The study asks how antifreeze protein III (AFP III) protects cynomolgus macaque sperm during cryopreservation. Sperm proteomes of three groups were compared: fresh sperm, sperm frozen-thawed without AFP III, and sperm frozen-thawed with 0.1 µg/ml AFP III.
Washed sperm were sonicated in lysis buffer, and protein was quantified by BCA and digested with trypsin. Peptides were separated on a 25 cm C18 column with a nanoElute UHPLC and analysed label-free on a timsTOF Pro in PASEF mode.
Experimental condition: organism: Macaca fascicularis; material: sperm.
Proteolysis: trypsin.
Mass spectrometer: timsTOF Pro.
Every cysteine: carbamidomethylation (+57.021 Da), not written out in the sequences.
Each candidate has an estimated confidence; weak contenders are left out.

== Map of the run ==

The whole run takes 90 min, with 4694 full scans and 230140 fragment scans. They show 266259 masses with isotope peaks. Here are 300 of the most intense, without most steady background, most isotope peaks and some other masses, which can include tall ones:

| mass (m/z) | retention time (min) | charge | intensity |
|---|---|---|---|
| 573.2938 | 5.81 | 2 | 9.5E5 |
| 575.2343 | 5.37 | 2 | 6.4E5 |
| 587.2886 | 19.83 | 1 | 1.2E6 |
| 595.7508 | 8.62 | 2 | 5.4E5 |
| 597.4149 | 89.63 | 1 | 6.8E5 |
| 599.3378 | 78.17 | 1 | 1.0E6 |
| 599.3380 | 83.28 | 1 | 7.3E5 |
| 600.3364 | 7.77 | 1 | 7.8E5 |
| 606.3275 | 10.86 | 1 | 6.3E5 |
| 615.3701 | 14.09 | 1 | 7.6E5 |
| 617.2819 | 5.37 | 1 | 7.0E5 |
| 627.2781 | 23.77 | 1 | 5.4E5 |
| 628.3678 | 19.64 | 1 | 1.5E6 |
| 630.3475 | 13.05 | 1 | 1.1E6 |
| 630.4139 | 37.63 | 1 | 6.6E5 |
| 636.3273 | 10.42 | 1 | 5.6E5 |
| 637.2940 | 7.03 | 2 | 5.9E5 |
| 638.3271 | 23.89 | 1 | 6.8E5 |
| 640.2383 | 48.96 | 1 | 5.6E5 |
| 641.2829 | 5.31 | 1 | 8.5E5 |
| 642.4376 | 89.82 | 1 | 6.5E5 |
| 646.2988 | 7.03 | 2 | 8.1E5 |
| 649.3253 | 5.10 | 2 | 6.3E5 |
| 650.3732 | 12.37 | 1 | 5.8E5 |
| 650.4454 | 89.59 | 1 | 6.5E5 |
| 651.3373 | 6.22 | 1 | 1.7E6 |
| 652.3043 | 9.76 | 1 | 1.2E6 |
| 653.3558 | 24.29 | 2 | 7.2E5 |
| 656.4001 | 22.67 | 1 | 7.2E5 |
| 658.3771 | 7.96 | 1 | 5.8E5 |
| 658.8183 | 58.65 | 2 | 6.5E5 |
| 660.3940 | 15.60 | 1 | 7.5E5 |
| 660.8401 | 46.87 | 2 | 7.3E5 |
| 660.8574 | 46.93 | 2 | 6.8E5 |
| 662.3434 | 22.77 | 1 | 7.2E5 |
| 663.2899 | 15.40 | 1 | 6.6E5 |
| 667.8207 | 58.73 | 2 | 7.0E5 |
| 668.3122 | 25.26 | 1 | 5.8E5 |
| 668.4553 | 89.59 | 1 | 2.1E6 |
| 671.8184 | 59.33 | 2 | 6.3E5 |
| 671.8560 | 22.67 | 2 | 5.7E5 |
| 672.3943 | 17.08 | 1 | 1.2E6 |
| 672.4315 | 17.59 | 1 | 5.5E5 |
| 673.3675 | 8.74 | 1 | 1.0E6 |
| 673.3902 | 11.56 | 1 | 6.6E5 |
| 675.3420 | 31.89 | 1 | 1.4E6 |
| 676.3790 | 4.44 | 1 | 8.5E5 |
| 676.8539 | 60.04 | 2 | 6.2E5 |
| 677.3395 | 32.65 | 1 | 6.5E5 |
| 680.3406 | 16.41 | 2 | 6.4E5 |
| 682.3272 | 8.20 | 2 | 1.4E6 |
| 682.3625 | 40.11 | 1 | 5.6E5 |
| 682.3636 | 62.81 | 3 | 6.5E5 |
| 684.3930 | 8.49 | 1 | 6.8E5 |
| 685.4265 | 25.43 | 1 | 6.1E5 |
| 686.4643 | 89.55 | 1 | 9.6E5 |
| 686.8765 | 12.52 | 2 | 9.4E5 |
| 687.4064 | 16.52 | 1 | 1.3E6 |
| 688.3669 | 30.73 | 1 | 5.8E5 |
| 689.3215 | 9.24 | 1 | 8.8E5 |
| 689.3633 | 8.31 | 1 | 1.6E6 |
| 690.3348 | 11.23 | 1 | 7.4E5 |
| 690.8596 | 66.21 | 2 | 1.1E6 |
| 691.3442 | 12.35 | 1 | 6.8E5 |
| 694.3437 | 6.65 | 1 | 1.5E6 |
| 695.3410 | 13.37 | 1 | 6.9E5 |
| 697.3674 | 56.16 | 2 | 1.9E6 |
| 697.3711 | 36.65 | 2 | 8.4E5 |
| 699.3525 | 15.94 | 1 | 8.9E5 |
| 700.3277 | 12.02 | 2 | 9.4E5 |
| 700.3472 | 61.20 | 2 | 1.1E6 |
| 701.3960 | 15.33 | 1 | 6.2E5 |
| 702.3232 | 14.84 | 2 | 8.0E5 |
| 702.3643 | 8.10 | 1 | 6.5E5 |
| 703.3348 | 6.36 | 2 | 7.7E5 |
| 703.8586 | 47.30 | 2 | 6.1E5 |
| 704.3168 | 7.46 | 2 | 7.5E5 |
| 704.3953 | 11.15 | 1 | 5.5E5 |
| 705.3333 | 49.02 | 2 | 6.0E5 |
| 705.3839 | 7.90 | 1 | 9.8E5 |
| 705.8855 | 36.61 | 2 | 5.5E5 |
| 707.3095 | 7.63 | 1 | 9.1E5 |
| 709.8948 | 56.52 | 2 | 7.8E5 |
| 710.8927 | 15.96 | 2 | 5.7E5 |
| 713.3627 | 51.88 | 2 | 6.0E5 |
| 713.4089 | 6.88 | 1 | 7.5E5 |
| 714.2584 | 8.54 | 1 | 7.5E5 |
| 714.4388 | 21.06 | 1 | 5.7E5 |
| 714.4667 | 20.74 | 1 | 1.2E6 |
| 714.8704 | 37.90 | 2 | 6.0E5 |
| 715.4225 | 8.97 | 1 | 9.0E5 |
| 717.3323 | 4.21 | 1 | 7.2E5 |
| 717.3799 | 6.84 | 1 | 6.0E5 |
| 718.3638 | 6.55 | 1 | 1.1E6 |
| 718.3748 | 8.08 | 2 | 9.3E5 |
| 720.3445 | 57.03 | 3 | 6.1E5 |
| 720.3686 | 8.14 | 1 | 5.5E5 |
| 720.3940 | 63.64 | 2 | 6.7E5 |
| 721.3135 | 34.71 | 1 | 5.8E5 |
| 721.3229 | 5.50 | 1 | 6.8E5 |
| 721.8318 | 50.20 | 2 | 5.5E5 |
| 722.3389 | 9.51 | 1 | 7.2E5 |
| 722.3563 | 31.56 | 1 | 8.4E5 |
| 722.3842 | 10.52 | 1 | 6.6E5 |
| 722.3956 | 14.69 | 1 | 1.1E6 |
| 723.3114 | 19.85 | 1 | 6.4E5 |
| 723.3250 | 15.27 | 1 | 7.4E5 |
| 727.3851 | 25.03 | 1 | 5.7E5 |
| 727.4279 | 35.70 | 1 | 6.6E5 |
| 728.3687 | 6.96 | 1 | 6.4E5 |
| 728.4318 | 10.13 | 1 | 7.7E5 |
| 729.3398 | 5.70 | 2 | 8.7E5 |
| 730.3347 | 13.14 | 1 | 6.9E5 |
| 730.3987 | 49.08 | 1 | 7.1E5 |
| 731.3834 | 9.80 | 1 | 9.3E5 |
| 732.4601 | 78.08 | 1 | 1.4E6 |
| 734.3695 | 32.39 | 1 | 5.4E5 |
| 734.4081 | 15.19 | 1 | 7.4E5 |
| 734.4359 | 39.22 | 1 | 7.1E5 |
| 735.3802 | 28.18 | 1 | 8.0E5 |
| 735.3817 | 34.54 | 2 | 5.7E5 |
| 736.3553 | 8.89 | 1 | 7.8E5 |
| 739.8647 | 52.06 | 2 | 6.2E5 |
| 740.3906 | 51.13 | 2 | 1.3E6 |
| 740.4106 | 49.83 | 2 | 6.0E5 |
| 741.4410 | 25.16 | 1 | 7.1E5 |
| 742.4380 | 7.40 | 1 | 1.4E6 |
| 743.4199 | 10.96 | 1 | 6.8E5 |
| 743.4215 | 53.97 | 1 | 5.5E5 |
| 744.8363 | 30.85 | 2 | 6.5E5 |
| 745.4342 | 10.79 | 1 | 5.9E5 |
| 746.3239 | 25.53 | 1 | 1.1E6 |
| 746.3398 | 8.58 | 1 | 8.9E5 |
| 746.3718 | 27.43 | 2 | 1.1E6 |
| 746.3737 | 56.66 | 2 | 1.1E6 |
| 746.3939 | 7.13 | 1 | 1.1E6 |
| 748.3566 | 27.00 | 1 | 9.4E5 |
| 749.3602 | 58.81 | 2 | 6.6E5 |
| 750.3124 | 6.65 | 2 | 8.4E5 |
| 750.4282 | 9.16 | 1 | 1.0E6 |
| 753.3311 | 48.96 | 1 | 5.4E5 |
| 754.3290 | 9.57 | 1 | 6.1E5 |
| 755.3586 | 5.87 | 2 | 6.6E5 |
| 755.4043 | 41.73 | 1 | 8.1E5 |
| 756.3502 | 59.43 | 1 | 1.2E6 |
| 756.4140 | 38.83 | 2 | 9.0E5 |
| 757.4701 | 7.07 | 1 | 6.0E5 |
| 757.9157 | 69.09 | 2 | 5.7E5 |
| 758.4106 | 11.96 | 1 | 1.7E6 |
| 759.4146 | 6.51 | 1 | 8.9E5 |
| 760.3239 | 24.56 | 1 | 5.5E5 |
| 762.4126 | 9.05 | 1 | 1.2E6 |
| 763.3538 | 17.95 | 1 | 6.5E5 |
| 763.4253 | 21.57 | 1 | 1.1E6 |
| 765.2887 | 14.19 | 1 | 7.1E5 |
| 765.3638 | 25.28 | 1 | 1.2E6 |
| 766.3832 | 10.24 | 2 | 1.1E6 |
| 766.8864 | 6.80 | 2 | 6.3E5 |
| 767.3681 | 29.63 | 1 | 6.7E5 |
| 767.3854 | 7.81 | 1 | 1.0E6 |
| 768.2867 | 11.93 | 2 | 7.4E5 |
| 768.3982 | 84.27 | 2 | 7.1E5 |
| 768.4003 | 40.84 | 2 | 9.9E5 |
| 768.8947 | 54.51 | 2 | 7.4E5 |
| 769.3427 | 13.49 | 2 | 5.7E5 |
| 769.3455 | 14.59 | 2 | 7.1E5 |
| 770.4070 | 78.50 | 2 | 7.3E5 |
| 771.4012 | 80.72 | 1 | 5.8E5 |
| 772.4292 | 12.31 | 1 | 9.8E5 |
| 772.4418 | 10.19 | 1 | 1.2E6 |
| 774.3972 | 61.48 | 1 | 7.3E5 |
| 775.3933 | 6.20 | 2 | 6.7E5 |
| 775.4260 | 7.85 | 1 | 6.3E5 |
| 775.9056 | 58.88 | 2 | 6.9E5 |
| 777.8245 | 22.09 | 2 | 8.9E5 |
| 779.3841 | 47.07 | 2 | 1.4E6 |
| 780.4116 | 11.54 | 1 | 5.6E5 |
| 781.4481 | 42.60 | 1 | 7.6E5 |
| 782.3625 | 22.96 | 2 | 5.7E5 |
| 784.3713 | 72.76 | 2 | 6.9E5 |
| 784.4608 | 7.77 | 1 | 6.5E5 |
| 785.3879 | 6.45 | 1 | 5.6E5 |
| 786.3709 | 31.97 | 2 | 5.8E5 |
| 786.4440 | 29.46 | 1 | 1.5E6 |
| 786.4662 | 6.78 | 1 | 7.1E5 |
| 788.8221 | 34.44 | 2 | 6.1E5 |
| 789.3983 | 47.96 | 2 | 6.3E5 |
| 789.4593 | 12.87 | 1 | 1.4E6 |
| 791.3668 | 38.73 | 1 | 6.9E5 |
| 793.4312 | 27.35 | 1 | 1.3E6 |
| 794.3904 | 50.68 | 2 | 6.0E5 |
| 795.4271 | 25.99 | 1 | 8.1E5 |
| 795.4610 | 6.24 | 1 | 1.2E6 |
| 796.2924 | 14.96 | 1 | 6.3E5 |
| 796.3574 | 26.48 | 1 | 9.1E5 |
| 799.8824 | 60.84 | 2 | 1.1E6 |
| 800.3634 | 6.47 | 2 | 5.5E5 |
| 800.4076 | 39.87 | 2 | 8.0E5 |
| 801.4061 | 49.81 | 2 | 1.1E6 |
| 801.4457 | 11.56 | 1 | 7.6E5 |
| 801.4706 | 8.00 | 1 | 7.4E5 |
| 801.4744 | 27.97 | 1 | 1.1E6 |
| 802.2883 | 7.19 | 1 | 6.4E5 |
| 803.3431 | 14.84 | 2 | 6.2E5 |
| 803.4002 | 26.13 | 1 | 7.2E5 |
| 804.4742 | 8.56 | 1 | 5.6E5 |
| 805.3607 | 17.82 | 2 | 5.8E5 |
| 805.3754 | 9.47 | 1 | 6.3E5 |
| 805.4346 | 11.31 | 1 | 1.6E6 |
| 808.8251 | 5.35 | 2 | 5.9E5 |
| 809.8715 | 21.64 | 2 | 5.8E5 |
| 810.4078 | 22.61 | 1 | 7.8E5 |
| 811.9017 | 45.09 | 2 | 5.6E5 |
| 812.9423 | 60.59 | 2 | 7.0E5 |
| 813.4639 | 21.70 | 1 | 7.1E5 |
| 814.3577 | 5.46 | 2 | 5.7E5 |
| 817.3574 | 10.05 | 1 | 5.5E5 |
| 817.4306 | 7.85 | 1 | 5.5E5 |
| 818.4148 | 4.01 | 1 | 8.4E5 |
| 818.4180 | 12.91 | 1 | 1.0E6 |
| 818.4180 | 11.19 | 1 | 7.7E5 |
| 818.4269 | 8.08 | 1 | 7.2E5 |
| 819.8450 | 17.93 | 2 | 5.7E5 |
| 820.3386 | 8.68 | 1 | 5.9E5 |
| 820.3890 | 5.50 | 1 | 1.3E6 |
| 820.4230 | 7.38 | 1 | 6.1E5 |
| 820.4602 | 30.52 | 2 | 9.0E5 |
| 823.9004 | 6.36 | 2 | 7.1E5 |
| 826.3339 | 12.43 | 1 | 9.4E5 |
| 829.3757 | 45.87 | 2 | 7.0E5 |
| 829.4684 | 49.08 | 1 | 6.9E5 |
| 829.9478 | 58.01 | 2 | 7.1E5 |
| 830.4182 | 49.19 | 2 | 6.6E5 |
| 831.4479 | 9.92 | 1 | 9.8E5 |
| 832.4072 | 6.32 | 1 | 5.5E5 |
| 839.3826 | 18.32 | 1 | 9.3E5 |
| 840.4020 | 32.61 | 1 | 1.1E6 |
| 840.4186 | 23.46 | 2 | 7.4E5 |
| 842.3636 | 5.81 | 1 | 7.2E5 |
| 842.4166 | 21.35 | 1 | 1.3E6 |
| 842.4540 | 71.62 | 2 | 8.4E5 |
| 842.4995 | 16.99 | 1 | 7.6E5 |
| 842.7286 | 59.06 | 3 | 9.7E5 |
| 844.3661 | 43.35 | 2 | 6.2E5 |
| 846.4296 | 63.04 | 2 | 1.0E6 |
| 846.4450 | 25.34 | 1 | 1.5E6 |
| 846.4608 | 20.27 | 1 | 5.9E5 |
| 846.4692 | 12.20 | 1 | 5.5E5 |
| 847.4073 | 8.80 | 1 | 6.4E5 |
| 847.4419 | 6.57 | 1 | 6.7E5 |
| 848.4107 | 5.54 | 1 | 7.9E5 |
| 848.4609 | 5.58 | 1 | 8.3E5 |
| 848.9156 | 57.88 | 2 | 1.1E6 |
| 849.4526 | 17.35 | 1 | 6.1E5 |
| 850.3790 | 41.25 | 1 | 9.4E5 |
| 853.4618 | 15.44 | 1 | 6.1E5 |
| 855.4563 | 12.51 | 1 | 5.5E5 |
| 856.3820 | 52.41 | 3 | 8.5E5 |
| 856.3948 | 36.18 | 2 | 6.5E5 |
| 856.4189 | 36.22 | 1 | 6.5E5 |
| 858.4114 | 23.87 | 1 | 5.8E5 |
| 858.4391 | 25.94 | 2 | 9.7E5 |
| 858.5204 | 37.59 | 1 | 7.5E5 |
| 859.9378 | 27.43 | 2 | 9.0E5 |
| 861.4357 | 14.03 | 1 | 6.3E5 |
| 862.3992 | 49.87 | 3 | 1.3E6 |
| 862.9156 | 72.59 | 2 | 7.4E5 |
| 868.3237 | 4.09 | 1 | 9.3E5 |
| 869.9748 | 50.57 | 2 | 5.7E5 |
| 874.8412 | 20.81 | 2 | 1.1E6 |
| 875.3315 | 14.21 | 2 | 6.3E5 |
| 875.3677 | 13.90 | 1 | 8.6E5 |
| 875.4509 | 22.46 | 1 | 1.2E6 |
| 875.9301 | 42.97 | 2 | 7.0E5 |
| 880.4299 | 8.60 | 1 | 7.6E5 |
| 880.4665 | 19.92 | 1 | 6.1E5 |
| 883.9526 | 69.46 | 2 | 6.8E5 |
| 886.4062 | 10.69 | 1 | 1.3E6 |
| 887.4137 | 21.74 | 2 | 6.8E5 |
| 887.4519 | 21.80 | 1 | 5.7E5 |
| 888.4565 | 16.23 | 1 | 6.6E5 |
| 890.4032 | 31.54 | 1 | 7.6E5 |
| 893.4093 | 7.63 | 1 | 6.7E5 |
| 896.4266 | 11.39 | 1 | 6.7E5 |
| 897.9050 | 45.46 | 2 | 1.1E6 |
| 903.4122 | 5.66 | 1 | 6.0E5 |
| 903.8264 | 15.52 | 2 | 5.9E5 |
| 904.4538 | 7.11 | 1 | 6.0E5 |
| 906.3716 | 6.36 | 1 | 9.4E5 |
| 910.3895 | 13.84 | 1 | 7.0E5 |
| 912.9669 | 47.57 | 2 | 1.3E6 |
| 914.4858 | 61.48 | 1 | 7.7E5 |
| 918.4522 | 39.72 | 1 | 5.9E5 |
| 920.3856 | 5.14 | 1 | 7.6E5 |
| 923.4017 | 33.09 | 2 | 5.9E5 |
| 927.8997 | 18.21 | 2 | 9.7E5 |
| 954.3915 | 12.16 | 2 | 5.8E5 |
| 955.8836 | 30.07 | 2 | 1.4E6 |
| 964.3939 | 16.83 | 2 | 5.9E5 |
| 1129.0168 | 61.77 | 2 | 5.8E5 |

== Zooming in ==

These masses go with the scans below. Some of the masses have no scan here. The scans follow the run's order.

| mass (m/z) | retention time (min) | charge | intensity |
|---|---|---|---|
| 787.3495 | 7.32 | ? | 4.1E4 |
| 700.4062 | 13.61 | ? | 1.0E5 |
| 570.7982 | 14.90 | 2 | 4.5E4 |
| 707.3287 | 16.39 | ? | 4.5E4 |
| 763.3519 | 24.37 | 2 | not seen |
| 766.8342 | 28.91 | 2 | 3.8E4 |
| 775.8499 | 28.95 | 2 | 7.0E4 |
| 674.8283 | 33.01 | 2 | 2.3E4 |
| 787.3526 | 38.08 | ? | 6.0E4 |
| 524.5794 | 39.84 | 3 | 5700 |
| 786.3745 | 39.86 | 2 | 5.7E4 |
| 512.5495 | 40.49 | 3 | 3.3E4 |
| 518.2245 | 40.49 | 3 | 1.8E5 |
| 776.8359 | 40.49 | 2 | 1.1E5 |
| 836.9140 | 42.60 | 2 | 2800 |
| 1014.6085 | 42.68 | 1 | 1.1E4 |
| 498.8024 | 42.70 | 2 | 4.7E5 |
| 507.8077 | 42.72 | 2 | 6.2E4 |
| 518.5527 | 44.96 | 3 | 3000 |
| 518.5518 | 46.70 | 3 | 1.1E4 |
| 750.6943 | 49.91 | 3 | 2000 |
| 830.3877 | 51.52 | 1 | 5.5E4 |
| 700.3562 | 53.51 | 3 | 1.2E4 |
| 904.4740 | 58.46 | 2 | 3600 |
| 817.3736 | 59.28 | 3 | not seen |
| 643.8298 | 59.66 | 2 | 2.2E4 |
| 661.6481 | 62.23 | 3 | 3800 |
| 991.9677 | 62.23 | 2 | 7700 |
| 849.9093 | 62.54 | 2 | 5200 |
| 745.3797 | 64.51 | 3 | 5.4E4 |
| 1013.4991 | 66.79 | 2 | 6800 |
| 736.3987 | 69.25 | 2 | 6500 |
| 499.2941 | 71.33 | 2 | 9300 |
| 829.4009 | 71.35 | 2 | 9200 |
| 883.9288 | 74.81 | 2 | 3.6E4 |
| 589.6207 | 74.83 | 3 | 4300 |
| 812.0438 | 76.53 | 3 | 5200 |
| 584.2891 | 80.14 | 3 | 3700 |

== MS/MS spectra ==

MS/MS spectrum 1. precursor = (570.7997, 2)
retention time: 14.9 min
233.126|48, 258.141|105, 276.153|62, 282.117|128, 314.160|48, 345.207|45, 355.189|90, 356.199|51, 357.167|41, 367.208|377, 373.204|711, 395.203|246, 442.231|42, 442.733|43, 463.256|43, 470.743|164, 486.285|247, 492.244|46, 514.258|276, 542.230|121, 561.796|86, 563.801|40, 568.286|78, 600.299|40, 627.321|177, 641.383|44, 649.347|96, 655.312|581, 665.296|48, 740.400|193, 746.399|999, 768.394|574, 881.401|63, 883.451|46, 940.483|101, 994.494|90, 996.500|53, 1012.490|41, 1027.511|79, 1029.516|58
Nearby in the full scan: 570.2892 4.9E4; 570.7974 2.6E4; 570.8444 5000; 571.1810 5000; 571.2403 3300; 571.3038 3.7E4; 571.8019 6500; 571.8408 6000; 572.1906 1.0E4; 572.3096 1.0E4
Top hit: ISGHPYLPEK - very strong
What each peak is:
746.399,y6+
373.204,y3+
655.312,b6+
768.394,b7+
514.258,y9++
486.285,y4+
395.203,b4+
740.400,a7+
627.321,a6+
470.743,y8++
282.117,SGH internal
258.141,b3+
940.483,y8+
649.347,y5+
355.189,y3-H2O+
994.494,b9+
561.796,precursor-H2O++
1027.511,y9+
276.153,y2+
492.244,b5+
883.451,y7+
442.733,y7++ iso1
442.231,y7++
600.299,PYLPE internal

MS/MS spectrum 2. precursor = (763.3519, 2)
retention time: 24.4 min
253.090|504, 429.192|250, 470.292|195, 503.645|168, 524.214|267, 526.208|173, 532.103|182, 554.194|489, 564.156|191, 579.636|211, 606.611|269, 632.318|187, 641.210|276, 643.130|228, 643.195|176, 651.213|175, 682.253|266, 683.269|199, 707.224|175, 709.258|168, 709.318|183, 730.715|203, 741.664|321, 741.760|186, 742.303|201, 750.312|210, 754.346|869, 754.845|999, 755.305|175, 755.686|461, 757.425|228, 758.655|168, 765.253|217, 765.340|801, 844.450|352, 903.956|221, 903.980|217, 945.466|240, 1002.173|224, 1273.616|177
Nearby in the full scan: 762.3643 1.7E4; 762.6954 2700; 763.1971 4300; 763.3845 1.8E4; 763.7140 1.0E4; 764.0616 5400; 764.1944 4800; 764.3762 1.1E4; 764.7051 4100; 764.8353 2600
Top hit: HDWDQSNQLQVR - moderate
What each peak is:
754.845,precursor-NH3++
754.346,precursor-H2O++
253.090,b2+
554.194,b4+
844.450,y7+
682.253,b5+
757.425,y6+
1273.616,y10+

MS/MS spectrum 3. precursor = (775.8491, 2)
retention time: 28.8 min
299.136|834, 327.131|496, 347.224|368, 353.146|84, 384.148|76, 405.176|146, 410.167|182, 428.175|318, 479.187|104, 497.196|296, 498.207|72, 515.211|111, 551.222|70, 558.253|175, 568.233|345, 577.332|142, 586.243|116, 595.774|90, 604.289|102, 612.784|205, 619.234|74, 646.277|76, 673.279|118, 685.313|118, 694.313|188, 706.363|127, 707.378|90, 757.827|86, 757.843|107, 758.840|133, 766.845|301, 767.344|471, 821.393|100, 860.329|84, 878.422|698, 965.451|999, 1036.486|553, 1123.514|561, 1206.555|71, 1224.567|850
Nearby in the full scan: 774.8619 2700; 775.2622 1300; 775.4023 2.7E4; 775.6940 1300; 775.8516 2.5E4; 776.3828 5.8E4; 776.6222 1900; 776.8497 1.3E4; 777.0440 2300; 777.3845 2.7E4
Top hit: YYTSASGDEMVSLK - very strong
What each peak is:
965.451,y9+
1224.567,y12+
299.136,a2+
878.422,y8+
1123.514,y11+
1036.486,y10+
327.131,b2+
767.344,precursor-NH3++
347.224,y3+
568.233,b5-H2O+
428.175,b3+
766.845,precursor-H2O++
497.196,b4-H2O+
612.784,y12++
694.313,y13++
410.167,b3-H2O+
558.253,a5+
577.332,y5+
706.363,y6+
673.279,b6+
685.313,y13-H2O++
586.243,b5+
515.211,b4+
821.393,y7+
1206.555,y12-H2O+

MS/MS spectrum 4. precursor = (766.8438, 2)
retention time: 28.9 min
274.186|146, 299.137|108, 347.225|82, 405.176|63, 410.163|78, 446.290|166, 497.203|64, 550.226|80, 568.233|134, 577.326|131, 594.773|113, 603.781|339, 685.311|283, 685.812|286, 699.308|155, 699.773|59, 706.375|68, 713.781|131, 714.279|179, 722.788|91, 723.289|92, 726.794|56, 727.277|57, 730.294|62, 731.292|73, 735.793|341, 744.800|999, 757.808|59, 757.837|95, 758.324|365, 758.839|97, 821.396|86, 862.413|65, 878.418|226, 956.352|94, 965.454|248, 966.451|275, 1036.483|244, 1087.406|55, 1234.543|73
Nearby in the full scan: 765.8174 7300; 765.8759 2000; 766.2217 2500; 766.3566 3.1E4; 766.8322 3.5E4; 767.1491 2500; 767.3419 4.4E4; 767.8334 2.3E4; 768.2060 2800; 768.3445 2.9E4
Compared with scan 3, the neutral mass is about 18.01 Da lighter. Shared peaks include scan 3's y3+, y5+, y6+, y7+, y8+, y9+ and y10+. Moved by the same mass, divided by the ion's charge: that scan's b3+ to 410.163, b4+ to 497.203, b5+ to 568.233, y12++ to 603.781, y13++ to 685.311.
Top hit: YYT[Dehydrated]SASGDEMVSLK - weak; YYTS[Dehydrated]ASGDEMVSLK - very weak
Same sequence; the site is what is uncertain.
What each peak is under the best match:
758.324,precursor-NH3++
603.781,y12++
685.812,y13++ iso1
685.311,y13++
966.451,y9+ iso1
965.454,y9+
1036.483,y10+
878.418,y8+
446.290,y4+
568.233,b5+
577.326,y5+
594.773,y12-H2O++
299.137,a2+
757.837,precursor-H2O++
956.352,b9+
821.396,y7+
347.225,y3+
550.226,b5-H2O+
410.163,b3+
706.375,y6+
497.203,b4+
1087.406,b10+

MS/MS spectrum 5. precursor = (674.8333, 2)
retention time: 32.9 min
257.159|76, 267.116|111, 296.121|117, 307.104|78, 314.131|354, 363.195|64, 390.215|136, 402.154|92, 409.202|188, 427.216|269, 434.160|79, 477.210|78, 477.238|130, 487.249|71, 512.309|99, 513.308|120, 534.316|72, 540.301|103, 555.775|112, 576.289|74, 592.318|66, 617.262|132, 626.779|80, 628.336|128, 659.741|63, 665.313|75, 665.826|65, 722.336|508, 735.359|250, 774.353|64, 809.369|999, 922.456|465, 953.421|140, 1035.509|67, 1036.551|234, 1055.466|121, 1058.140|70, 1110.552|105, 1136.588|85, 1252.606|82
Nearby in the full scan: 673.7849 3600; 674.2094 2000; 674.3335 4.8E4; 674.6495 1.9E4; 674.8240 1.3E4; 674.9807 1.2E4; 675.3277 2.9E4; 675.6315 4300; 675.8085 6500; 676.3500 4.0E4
Top hit: PDTLLSGSTSGWK - very strong
What each peak is:
809.369,y8+
722.336,y7+
922.456,y9+
314.131,b3+
427.216,b4+
409.202,b4-H2O+
390.215,y3+
477.238,y4+
296.121,b3-H2O+
540.301,b5+
1136.588,y11+
665.313,y6+
665.826,precursor-H2O++

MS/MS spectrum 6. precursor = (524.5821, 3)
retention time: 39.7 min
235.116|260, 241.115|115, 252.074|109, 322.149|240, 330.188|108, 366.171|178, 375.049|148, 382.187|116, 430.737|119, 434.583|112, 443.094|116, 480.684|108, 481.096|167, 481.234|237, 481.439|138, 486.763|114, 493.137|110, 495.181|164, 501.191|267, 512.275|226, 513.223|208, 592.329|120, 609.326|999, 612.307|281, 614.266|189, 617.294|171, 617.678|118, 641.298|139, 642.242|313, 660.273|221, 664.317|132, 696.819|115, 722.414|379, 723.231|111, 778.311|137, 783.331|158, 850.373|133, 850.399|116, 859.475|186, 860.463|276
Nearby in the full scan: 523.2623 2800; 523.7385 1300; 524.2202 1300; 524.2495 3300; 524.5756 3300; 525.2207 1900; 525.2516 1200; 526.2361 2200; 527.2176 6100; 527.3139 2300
Top hit: YWTMMHIPHVEK - moderate
What each peak is:
609.326,y5+
722.414,y6+
501.191,TMMH internal
322.149,a2+
512.275,y4+
859.475,y7+
486.763,y8-H2O++

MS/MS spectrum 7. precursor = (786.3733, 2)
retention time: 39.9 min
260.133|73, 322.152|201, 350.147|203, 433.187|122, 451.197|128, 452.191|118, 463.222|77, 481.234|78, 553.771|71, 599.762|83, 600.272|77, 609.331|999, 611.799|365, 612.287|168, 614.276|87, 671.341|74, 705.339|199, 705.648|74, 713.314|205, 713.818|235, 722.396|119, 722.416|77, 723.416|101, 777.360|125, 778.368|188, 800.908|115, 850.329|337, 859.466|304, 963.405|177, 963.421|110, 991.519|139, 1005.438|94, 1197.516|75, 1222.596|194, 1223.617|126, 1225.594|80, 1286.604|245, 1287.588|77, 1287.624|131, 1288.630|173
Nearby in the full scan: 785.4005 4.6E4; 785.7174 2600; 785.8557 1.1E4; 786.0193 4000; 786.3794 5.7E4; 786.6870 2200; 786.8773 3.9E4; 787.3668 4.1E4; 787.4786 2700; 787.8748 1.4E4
Top hit: YWTMMHIPHVEK - very strong
What each peak is:
609.331,y5+
611.799,y10++
850.329,b6+
859.466,y7+
713.818,b11++ iso1
713.314,b11++
350.147,b2+
322.152,a2+
1222.596,y10+
451.197,b3+
777.360,precursor-H2O++
433.187,b3-H2O+
963.421,b7+
722.416,y6+
1197.516,b9+

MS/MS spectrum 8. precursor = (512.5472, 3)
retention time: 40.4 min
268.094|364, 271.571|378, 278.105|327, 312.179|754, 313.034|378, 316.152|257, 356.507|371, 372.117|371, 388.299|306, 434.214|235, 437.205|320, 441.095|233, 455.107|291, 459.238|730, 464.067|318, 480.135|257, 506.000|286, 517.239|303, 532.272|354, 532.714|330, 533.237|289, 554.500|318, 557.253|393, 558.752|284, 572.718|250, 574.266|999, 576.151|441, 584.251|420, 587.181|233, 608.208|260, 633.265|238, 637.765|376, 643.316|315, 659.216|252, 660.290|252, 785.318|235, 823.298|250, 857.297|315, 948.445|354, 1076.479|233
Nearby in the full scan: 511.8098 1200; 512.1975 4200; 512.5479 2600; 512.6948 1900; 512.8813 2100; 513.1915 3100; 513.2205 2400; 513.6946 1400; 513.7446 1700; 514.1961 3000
Top hit: NCWQN[Ammonia-loss]YLDFHR - very weak; N[Ammonia-loss]CWQNYLDFHR - very weak; NCWQ[Ammonia-loss]NYLDFHR - very weak
Same sequence; the site is what is uncertain.
What each peak is under the best match:
574.266,y4+
312.179,y2+
459.238,y3+
557.253,y4-NH3+

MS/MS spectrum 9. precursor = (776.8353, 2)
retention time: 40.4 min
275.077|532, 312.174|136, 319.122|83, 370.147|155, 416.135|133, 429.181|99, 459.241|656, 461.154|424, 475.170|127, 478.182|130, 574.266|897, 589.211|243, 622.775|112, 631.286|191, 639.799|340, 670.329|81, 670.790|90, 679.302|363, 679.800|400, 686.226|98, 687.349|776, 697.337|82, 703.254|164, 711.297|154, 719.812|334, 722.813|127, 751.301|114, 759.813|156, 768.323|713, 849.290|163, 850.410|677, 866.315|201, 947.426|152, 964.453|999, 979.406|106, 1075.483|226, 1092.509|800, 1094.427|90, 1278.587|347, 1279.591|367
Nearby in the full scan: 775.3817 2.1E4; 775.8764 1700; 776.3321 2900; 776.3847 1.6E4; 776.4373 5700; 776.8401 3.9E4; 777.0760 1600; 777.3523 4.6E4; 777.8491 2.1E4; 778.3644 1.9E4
Top hit: NCWQNYLDFHR - very strong
What each peak is:
964.453,y7+
574.266,y4+
1092.509,y8+
687.349,y5+
768.323,precursor-NH3++
850.410,y6+
459.241,y3+
275.077,b2+
461.154,b3+
1279.591,y9+ iso1
1278.587,y9+
639.799,y9++
719.812,y10++
589.211,b4+
1075.483,y8-NH3+
866.315,b6+
631.286,y9-NH3++
703.254,b5+
849.290,b6-NH3+
711.297,y10-NH3++
947.426,y7-NH3+
312.174,y2+
475.170,CWQ internal
979.406,b7+
429.181,WQN internal
686.226,b5-NH3+
1094.427,b8+
670.329,y5-NH3+

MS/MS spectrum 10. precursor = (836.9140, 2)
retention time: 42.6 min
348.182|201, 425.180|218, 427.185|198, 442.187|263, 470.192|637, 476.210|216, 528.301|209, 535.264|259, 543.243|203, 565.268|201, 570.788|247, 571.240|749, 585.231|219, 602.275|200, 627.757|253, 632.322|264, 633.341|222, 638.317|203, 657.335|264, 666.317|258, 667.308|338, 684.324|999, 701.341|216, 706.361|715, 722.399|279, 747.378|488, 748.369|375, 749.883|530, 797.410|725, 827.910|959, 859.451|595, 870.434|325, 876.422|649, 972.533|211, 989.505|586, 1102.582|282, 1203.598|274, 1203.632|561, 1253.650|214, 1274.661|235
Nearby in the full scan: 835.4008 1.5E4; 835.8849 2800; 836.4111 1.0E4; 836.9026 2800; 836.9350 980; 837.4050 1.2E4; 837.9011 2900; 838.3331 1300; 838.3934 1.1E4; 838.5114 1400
Top hit: SSSHATLIENVLMDR - very strong
What each peak is:
684.324,b7+
827.910,precursor-H2O++
571.240,b6+
797.410,b8+
706.361,y12++
876.422,y7+
470.192,b5+
989.505,y8+
1203.632,y10+
749.883,y13++
747.378,y6+
1102.582,y9+
666.317,b7-H2O+
1274.661,y11+
633.341,y5+

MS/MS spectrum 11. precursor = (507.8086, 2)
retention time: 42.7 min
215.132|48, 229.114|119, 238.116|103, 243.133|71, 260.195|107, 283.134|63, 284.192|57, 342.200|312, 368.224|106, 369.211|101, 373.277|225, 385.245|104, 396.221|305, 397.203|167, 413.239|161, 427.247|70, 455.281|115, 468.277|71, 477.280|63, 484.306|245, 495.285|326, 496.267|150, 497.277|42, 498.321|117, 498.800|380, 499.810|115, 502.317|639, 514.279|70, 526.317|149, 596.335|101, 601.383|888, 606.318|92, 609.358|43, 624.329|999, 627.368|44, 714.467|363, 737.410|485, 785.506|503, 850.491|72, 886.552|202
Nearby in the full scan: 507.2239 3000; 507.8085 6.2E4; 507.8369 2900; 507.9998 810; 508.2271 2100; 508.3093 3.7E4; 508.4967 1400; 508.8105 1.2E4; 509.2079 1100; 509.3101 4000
Top hit: QTALVELLK - very strong
What each peak is:
624.329,b6-H2O+
601.383,y5+
502.317,y4+
785.506,y7+
737.410,b7-H2O+
498.800,precursor-H2O++
714.467,y6+
495.285,b5-H2O+
342.200,LVE internal
396.221,b4-H2O+
484.306,y4-H2O+
373.277,y3+
886.552,y8+
397.203,b4-NH3+
496.267,b5-NH3+
229.114,VE internal
455.281,LVEL internal
260.195,y2+
850.491,b8-H2O+
243.133,EL internal
283.134,b3-H2O+
284.192,ALV internal

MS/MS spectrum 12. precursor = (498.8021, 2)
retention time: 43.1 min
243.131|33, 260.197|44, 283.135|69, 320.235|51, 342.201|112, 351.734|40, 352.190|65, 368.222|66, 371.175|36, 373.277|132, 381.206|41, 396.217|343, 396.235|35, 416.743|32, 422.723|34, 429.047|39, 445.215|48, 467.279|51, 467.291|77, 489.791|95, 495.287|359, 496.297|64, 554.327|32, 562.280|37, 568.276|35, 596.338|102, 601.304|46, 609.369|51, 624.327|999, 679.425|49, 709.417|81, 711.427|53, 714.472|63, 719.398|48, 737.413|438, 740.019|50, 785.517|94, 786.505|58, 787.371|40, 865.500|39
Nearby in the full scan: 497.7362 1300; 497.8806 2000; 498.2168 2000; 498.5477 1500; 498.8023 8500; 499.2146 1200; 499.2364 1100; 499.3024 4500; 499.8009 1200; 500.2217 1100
Relative to scan 11, this peptide measures about 18.01 Da lighter. Recurring here: scan 11's y2+, y3+, y6+ and y7+.
Top hit: QT[Dehydrated]ALVELLK - moderate
What each peak is:
624.327,b6+
737.413,b7+
495.287,b5+
396.217,b4+
373.277,y3+
342.201,LVE internal
596.338,a6+
489.791,precursor-H2O++
785.517,y7+
709.417,a7+
467.291,a5+
283.135,b3+
714.472,y6+
719.398,b7-H2O+
260.197,y2+
243.131,EL internal

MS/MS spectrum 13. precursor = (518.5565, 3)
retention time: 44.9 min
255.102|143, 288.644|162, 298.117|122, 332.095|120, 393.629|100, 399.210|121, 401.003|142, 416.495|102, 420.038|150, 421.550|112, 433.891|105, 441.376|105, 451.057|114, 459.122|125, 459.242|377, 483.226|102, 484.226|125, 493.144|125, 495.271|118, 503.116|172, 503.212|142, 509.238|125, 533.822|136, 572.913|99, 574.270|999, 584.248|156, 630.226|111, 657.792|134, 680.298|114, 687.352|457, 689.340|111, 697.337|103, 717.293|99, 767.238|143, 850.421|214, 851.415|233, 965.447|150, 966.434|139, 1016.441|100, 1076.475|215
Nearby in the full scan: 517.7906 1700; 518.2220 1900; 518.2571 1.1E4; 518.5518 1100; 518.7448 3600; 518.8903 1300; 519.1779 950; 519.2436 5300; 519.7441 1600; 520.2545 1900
Relative to scan 9, the neutral mass is about 0.99 Da heavier. Recurring here: scan 9's y3+, y4+, y5+ and y6+. Moved by the same mass: that scan's y7+ to 965.447.
Top hit: NCWQN[Deamidated]YLDFHR - very strong
What each peak is:
574.270,y4+
687.352,y5+
459.242,y3+
1076.475,y8-NH3+
850.421,y6+
965.447,y7+
483.226,y7++

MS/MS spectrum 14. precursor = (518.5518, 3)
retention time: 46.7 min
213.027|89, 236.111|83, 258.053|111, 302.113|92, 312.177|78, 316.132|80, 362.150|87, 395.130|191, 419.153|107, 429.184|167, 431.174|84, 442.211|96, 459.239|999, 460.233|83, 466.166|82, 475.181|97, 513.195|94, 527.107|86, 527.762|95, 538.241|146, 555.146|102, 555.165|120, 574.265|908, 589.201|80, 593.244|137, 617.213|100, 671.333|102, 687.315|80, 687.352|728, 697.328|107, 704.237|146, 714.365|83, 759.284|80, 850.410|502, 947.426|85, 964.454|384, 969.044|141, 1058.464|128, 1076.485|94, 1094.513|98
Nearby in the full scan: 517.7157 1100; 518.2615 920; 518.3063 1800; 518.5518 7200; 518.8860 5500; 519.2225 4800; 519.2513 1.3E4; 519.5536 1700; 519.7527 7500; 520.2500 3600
Top hit: N[Deamidated]CWQNYLDFHR - weak; NCWQ[Deamidated]NYLDFHR - weak
Same sequence; the site is what is uncertain.
What each peak is under the best match:
459.239,y3+
574.265,y4+
687.352,y5+
850.410,y6+
964.454,y7+
429.184,WQN internal
538.241,y8-NH3++
704.237,b5+
258.053,b2-H2O+
442.211,y3-NH3+
947.426,y7-NH3+
312.177,y2+

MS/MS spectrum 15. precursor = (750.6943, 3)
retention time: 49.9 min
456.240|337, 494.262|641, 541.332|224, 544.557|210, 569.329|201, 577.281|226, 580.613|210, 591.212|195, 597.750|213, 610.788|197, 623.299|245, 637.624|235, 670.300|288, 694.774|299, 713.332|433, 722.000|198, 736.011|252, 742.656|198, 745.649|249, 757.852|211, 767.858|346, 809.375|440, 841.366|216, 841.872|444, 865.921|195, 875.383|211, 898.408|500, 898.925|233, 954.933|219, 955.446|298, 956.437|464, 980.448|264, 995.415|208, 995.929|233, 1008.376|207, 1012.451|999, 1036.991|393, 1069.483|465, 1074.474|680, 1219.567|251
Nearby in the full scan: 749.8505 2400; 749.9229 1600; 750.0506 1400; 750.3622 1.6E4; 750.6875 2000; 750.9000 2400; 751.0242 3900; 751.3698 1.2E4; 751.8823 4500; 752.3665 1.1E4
Top hit: ILDNLM[Oxidation]SDLSCHVIEPSYK - very strong
What each peak is:
1012.451,y17++
494.262,y4+
809.375,y14-CH4SO++
767.858,y13++
456.240,b4+
980.448,y17-CH4SO++
1219.567,y10+
623.299,y5+
541.332,a5+
954.933,y16++
841.366,y14++
757.852,b13++
569.329,b5+

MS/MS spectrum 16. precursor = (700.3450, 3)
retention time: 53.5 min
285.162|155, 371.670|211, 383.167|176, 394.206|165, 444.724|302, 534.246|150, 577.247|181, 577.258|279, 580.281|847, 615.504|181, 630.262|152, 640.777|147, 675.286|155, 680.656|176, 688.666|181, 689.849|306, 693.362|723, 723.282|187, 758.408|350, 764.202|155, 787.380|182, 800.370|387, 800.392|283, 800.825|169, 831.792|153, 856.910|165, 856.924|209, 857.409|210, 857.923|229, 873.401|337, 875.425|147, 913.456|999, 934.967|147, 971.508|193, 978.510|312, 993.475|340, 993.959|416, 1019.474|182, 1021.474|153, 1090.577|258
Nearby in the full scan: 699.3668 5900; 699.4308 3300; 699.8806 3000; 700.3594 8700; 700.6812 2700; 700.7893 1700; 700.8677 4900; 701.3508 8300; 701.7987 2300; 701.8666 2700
Top hit: LCLLCQDKDFLLYNQR - strong
What each peak is:
913.456,y14++
580.281,y4+
693.362,y5+
993.475,y15++
800.392,y12++
856.924,y13++

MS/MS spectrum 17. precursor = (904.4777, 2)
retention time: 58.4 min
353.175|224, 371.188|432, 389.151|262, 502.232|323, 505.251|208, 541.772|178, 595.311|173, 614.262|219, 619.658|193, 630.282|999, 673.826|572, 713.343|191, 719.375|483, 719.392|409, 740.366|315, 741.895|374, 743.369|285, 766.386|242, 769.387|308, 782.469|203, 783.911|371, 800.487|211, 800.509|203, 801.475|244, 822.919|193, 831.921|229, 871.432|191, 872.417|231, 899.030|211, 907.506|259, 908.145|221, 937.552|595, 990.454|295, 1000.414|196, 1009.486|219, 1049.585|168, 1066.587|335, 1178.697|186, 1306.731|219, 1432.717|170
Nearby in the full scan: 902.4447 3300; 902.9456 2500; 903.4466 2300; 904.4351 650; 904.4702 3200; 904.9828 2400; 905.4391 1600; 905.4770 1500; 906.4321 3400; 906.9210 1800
Top hit: LQEMQIQHPTASLIAK - strong
What each peak is:
630.282,b5+
937.552,y9+
673.826,b12-H2O++
371.188,b3+
719.392,y13++
783.911,y14++
502.232,b4+
743.369,b6+
353.175,b3-H2O+
1306.731,y12+
800.487,y8+
782.469,y8-H2O+
822.919,b15-NH3++
871.432,b7+
1178.697,y11+

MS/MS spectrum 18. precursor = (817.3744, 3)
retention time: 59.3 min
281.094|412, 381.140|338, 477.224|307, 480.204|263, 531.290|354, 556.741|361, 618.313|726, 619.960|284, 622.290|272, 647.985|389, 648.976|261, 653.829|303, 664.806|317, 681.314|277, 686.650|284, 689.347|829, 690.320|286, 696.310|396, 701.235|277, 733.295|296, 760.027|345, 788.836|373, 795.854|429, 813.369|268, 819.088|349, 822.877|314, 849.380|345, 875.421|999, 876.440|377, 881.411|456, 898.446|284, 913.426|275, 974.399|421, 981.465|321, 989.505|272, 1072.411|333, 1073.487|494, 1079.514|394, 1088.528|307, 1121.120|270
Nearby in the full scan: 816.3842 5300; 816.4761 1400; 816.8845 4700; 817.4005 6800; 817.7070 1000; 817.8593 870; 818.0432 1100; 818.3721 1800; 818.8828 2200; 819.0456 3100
Top hit: ELHSEFTEVM[Oxidation]NEIWASDQIR - weak
What each peak is:
875.421,y7+
689.347,y6+
618.313,y5+
881.411,b14++
531.290,y4+
681.314,y11-NH3++

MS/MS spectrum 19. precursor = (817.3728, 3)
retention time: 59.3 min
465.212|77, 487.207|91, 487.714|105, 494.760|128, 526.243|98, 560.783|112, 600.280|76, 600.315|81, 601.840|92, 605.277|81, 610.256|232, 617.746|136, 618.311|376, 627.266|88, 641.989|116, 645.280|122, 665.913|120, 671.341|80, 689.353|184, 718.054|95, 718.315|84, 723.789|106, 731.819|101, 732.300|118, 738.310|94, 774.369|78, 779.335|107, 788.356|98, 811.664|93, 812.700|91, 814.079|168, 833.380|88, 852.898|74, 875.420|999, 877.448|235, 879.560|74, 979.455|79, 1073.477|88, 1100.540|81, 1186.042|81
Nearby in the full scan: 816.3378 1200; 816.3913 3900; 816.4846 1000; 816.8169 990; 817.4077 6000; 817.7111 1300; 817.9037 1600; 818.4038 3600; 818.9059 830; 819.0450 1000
Top hit: ELHSEFTEVM[Oxidation]NEIWASDQIR - strong
What each peak is:
875.420,y7+
618.311,y5+
610.256,b10++
689.353,y6+
494.760,y8++
779.335,b13-H2O++
731.819,b12++
788.356,b13++
487.207,b8++
1073.477,b18-NH3++
600.315,y5-H2O+
1100.540,y9-NH3+
671.341,y6-H2O+

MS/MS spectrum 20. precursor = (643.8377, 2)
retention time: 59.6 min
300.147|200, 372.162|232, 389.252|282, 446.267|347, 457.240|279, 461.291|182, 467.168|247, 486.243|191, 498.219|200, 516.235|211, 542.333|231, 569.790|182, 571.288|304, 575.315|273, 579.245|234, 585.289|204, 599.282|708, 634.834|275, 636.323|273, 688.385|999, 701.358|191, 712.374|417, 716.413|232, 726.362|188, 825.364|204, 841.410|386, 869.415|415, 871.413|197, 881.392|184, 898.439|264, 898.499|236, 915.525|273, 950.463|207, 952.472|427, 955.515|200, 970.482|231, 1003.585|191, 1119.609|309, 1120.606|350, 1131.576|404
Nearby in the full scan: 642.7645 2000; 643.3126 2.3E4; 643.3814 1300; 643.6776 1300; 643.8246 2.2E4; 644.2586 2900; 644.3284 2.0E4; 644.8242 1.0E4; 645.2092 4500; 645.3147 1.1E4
Top hit: unassigned

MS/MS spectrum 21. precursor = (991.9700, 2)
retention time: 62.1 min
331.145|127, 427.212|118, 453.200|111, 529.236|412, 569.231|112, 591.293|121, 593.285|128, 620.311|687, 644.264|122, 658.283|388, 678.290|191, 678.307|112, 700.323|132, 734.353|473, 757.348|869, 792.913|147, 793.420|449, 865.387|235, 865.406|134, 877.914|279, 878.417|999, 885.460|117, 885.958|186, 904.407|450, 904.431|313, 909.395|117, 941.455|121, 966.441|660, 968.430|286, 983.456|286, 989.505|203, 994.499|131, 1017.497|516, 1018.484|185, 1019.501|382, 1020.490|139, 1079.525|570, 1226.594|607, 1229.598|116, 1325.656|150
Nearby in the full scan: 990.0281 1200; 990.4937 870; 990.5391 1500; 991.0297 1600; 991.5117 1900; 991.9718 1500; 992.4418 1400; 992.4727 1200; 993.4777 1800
Top hit: LDPTCAVFITMNPGYAGR - very strong
What each peak is:
757.348,b7+
620.311,y6+
966.441,y9+
1226.594,y11+
1079.525,y10+
1017.497,b9+
734.353,y7+
904.407,b8+
658.283,b6+
983.456,precursor-NH3++
877.914,y16++
865.387,y8+
989.505,a9+
1325.656,y12+
427.212,b4+
569.231,b5-H2O+

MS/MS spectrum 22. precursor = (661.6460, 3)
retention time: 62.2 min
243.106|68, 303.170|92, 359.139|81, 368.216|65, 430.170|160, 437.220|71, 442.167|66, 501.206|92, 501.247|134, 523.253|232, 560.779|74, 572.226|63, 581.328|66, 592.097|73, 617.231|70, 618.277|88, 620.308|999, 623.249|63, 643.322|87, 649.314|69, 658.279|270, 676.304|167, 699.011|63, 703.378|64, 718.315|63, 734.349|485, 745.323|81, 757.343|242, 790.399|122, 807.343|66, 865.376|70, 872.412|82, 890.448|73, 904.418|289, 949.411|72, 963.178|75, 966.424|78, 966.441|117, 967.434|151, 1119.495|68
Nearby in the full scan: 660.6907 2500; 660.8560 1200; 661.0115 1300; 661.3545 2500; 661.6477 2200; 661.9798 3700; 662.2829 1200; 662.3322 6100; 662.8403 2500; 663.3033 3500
The same neutral mass as scan 21, at another charge and at about the same time. Shared peaks include that scan's b6+, b7+, b8+, y6+, y7+, y8+ and y9+.
Top hit: LDPTCAVFITMNPGYAGR - strong
What each peak is:
620.308,y6+
734.349,y7+
904.418,b8+
658.279,b6+
757.343,b7+
523.253,y5+
676.304,PTCAVF internal
430.170,PTCA internal
966.441,y9+
303.170,y3+
949.411,y9-NH3+
865.376,y8+

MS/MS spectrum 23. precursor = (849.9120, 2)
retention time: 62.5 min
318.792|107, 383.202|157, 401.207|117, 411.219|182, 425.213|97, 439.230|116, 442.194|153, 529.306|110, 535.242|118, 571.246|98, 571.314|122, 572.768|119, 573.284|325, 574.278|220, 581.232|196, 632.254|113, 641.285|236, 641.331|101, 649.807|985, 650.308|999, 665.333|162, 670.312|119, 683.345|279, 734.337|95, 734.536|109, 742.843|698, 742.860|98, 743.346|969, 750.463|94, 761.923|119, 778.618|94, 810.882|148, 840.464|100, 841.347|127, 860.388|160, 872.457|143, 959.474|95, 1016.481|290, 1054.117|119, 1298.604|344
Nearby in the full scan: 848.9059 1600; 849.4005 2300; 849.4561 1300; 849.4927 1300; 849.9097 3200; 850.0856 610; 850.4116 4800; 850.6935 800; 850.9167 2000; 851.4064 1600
Top hit: LTWPGQGVYYDFPR - strong
What each peak is:
650.308,y11++ iso1
649.807,y11++
1298.604,y11+
1016.481,y8+
683.345,b6+
641.285,y11-NH3++
665.333,b6-H2O+
860.388,y6+
383.202,b3-H2O+
572.768,y9++
439.230,PGQGV internal
742.860,y12++
734.337,y12-NH3++
959.474,y7+

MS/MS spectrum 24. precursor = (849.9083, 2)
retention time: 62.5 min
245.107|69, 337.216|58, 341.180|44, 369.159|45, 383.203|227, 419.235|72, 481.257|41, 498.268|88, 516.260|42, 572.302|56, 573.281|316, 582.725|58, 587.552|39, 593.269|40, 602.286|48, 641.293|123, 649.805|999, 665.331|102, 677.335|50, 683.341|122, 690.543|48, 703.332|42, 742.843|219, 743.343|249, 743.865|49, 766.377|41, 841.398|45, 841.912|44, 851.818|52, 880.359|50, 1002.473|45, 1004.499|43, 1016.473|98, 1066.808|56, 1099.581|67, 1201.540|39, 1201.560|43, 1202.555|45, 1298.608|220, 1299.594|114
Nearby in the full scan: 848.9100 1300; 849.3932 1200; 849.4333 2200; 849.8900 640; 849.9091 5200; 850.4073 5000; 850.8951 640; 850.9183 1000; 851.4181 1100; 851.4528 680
Same precursor as scan 23 and at about the same time. Shared peaks include that scan's b6+, y8+, y11+, y11++ and y12++.
Top hit: LTWPGQGVYYDFPR - strong
What each peak is:
649.805,y11++
743.343,y12++ iso1
383.203,b3-H2O+
1298.608,y11+
742.843,y12++
641.293,y11-NH3++
683.341,b6+
665.331,b6-H2O+
1016.473,y8+
498.268,b4+
419.235,y3+
602.286,PGQGVY internal
841.398,precursor-NH3++
1202.555,y10+ iso1
1201.560,y10+
516.260,y4-H2O+

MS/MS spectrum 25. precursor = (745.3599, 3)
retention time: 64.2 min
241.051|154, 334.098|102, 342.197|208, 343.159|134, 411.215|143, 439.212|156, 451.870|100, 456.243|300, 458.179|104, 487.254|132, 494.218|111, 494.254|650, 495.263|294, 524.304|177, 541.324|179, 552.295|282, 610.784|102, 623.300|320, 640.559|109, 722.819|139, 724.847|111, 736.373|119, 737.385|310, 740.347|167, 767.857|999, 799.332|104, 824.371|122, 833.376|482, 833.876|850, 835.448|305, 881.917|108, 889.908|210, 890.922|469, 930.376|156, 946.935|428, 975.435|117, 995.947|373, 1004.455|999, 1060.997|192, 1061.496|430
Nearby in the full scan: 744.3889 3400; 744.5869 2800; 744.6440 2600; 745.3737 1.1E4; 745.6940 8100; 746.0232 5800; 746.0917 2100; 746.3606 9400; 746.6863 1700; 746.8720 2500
Compared with scan 15, the neutral mass is about 16.00 Da lighter. Shared peaks include that scan's b4+, y4+, y5+ and y13++. Moved by the same mass, divided by the ion's charge: scan 15's y14++ to 833.376, y16++ to 946.935, y17++ to 1004.455.
Top hit: ILDNLMSDLSCHVIEPSYK - very strong
What each peak is:
767.857,y13++
1004.455,y17++
833.876,y14++ iso1
494.254,y4+
833.376,y14++
1061.496,y18++ iso1
946.935,y16++
995.947,y17-NH3++
623.300,y5+
835.448,y7+
456.243,b4+
552.295,b5-NH3+
889.908,y15++
342.197,b3+
1060.997,y18++
439.212,b4-NH3+
343.159,LDN internal
824.371,y14-H2O++
736.373,y6+

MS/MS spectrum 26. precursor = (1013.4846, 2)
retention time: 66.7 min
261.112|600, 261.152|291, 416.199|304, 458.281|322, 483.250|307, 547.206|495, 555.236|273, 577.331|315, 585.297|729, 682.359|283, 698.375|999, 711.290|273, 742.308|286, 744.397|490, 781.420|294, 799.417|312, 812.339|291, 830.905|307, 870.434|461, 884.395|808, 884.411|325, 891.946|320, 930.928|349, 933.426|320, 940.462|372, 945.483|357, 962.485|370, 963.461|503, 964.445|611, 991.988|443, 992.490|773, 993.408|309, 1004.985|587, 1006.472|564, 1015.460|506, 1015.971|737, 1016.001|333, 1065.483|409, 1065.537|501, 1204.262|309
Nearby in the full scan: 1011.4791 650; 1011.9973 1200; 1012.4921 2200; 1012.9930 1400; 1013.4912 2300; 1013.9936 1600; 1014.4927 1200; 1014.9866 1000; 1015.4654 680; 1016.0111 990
Top hit: unassigned

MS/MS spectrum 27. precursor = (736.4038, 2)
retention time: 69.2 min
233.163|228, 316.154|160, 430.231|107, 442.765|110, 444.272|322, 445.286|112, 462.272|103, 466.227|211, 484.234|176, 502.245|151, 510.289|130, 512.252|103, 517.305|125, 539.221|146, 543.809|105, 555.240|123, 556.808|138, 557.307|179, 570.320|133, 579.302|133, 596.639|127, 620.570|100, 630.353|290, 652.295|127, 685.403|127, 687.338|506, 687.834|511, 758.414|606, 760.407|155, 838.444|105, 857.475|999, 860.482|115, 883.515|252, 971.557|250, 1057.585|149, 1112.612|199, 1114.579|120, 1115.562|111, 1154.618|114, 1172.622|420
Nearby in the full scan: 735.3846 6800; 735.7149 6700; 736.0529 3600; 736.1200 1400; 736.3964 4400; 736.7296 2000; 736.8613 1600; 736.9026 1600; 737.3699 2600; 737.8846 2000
Top hit: SVIDSIVQNIDLR - very strong
What each peak is:
857.475,y7+
758.414,y6+
1172.622,y10+
630.353,y5+
484.234,b5-H2O+
502.245,b5+
1057.585,y9+
1154.618,y10-H2O+

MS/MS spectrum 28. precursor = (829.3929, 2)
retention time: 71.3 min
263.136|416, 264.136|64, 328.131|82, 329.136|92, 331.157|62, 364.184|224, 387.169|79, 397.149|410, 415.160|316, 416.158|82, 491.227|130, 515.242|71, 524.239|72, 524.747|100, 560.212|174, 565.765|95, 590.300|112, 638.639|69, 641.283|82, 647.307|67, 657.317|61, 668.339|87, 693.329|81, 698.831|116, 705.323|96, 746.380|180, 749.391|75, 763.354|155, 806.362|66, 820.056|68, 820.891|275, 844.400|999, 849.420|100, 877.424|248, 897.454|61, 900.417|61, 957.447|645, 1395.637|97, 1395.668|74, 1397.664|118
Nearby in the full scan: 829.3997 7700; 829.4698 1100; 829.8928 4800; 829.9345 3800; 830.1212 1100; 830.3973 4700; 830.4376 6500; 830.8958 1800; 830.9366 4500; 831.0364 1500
Top hit: MPVYVMGVTSTQTPF - strong
What each peak is:
263.136,y2+
820.891,precursor-NH3++
877.424,b8+
364.184,y3+
763.354,y7-H2O+
491.227,b4+
590.300,b5+
1395.668,b13+
331.157,TQT internal

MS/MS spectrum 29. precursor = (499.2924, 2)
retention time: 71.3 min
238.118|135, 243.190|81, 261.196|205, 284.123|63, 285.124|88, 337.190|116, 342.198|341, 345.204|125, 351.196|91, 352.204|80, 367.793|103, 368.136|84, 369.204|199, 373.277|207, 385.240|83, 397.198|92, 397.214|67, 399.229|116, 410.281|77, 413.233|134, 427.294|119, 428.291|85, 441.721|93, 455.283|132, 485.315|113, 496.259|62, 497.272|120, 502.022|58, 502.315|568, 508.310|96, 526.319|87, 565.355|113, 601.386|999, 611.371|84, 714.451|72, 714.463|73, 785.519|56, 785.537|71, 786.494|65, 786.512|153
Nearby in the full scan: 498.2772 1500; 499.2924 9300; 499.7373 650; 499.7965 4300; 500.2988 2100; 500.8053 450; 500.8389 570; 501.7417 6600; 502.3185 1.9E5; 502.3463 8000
Top hit: Q[Ammonia-loss]TALVELLK - weak
What each peak is:
601.386,y5+
502.315,y4+
342.198,LVE internal
373.277,y3+
413.233,ALVE internal
455.283,LVEL internal
385.240,TALV internal
714.463,y6+
397.214,b4+
284.123,b3+
785.519,y7+

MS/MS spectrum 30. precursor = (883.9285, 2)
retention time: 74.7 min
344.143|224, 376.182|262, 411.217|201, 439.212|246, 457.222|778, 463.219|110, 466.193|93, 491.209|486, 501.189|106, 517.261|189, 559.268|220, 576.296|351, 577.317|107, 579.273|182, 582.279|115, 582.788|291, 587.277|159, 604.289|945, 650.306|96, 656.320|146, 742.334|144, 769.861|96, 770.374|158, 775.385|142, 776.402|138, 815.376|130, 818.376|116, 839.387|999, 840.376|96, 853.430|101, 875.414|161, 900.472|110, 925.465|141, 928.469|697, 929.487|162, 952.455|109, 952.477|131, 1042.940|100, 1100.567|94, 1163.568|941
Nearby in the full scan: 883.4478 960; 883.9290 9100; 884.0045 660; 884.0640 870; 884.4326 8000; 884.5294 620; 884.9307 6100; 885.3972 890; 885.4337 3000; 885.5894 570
Top hit: LDLDFPNLPYLM[Oxidation]DGK - very strong
What each peak is:
839.387,y7+
604.289,b5+
1163.568,y10+
457.222,b4+
928.469,b8+
491.209,DLDF internal
576.296,a5+
376.182,LDF internal
439.212,b4-H2O+
344.143,DLD internal
579.273,y5+
875.414,precursor-NH3++
742.334,y6+
775.385,y7-CH4SO+
952.477,y8+
815.376,b7+
818.376,y14-H2O++
582.279,y10++
900.472,a8+
769.861,y13++
466.193,y4+

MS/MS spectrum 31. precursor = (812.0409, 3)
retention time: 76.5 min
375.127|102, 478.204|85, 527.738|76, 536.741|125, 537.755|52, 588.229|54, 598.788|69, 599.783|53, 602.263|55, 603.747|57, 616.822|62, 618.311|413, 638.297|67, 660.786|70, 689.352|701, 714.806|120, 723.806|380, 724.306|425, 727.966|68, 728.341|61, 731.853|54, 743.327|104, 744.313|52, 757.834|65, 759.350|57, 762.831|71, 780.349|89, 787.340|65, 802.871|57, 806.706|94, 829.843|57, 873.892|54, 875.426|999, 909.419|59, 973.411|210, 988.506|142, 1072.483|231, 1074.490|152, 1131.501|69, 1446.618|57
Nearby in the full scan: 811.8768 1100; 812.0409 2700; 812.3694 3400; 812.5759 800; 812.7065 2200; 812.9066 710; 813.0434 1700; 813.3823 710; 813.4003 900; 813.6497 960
Compared with scan 19, this peptide measures about 16.00 Da lighter. Recurring here: that scan's y5+, y6+ and y7+. Moved by the same mass, divided by the ion's charge: scan 19's b10++ to 602.263, b12++ to 723.806, b13++ to 780.349.
Top hit: ELHSEFTEVMNEIWASDQIR - strong
What each peak is:
875.426,y7+
689.352,y6+
724.306,b12++ iso1
618.311,y5+
723.806,b12++
1072.483,b9+
973.411,b8+
988.506,y8+
536.741,b9++
714.806,b12-H2O++
743.327,b6+
375.127,MNE internal
780.349,b13++
478.204,b8-H2O++
527.738,b9-H2O++
1446.618,b12+
602.263,b10++

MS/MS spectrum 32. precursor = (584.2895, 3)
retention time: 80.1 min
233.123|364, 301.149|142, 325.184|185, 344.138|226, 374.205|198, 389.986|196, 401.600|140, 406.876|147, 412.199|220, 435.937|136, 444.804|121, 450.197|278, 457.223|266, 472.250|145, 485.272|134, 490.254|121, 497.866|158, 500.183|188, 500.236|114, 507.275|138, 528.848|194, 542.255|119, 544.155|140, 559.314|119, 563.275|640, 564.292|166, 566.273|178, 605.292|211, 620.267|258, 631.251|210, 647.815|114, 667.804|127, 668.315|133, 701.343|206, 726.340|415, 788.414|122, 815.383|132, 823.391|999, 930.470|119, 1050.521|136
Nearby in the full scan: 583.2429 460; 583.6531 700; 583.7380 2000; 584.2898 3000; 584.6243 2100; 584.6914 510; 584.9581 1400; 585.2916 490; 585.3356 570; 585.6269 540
Compared with scan 30, this peptide measures about 16.00 Da lighter. Recurring here: scan 30's b4+ and b7+. Moved by the same mass: scan 30's y4+ to 450.197, y5+ to 563.275, y6+ to 726.340, y7+ to 823.391.
Top hit: LDLDFPNLPYLMDGK - very strong
What each peak is:
823.391,y7+
563.275,y5+
726.340,y6+
450.197,y4+
457.223,b4+
620.267,PYLMD internal
412.199,y7++
701.343,b6+
374.205,LPY internal
325.184,PNL internal
472.250,FPNL internal
301.149,y3-H2O+
1050.521,y9+
815.383,b7+
647.815,y11++

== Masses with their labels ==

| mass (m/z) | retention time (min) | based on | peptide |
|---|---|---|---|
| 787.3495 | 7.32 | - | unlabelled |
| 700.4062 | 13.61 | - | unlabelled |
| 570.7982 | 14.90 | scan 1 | ISGHPYLPEK |
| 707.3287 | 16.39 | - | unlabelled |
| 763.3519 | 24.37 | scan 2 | HDWDQSNQLQVR (uncertain) |
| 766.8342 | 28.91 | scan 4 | YYT[Dehydrated]SASGDEMVSLK (site uncertain) |
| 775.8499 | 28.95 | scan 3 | YYTSASGDEMVSLK |
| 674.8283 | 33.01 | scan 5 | PDTLLSGSTSGWK |
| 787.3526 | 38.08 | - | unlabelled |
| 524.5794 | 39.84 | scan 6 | YWTMMHIPHVEK (uncertain) |
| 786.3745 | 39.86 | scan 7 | YWTMMHIPHVEK |
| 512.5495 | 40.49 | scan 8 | NCWQN[Ammonia-loss]YLDFHR (only a guess) |
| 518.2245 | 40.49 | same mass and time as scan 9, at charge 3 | NCWQNYLDFHR |
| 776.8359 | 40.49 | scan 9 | NCWQNYLDFHR |
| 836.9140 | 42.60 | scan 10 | SSSHATLIENVLMDR |
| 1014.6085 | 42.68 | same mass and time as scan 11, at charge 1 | QTALVELLK |
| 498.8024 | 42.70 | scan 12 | QT[Dehydrated]ALVELLK (uncertain) |
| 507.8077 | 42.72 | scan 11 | QTALVELLK |
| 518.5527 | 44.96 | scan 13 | NCWQN[Deamidated]YLDFHR |
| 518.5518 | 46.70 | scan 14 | N[Deamidated]CWQNYLDFHR (site uncertain) |
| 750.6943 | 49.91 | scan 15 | ILDNLM[Oxidation]SDLSCHVIEPSYK |
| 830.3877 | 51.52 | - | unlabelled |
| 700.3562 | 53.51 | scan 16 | LCLLCQDKDFLLYNQR |
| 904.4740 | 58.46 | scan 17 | LQEMQIQHPTASLIAK |
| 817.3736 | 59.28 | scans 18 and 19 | ELHSEFTEVM[Oxidation]NEIWASDQIR |
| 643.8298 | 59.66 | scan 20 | unlabelled |
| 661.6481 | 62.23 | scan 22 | LDPTCAVFITMNPGYAGR |
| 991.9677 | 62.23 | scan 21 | LDPTCAVFITMNPGYAGR |
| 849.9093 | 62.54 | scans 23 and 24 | LTWPGQGVYYDFPR |
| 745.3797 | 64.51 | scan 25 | ILDNLMSDLSCHVIEPSYK |
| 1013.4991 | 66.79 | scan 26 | unlabelled |
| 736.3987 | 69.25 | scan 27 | SVIDSIVQNIDLR |
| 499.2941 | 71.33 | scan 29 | Q[Ammonia-loss]TALVELLK (only a guess) |
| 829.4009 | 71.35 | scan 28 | MPVYVMGVTSTQTPF |
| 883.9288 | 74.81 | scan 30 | LDLDFPNLPYLM[Oxidation]DGK |
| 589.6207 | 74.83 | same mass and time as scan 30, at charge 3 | LDLDFPNLPYLM[Oxidation]DGK |
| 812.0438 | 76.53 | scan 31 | ELHSEFTEVMNEIWASDQIR |
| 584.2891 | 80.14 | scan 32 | LDLDFPNLPYLMDGK |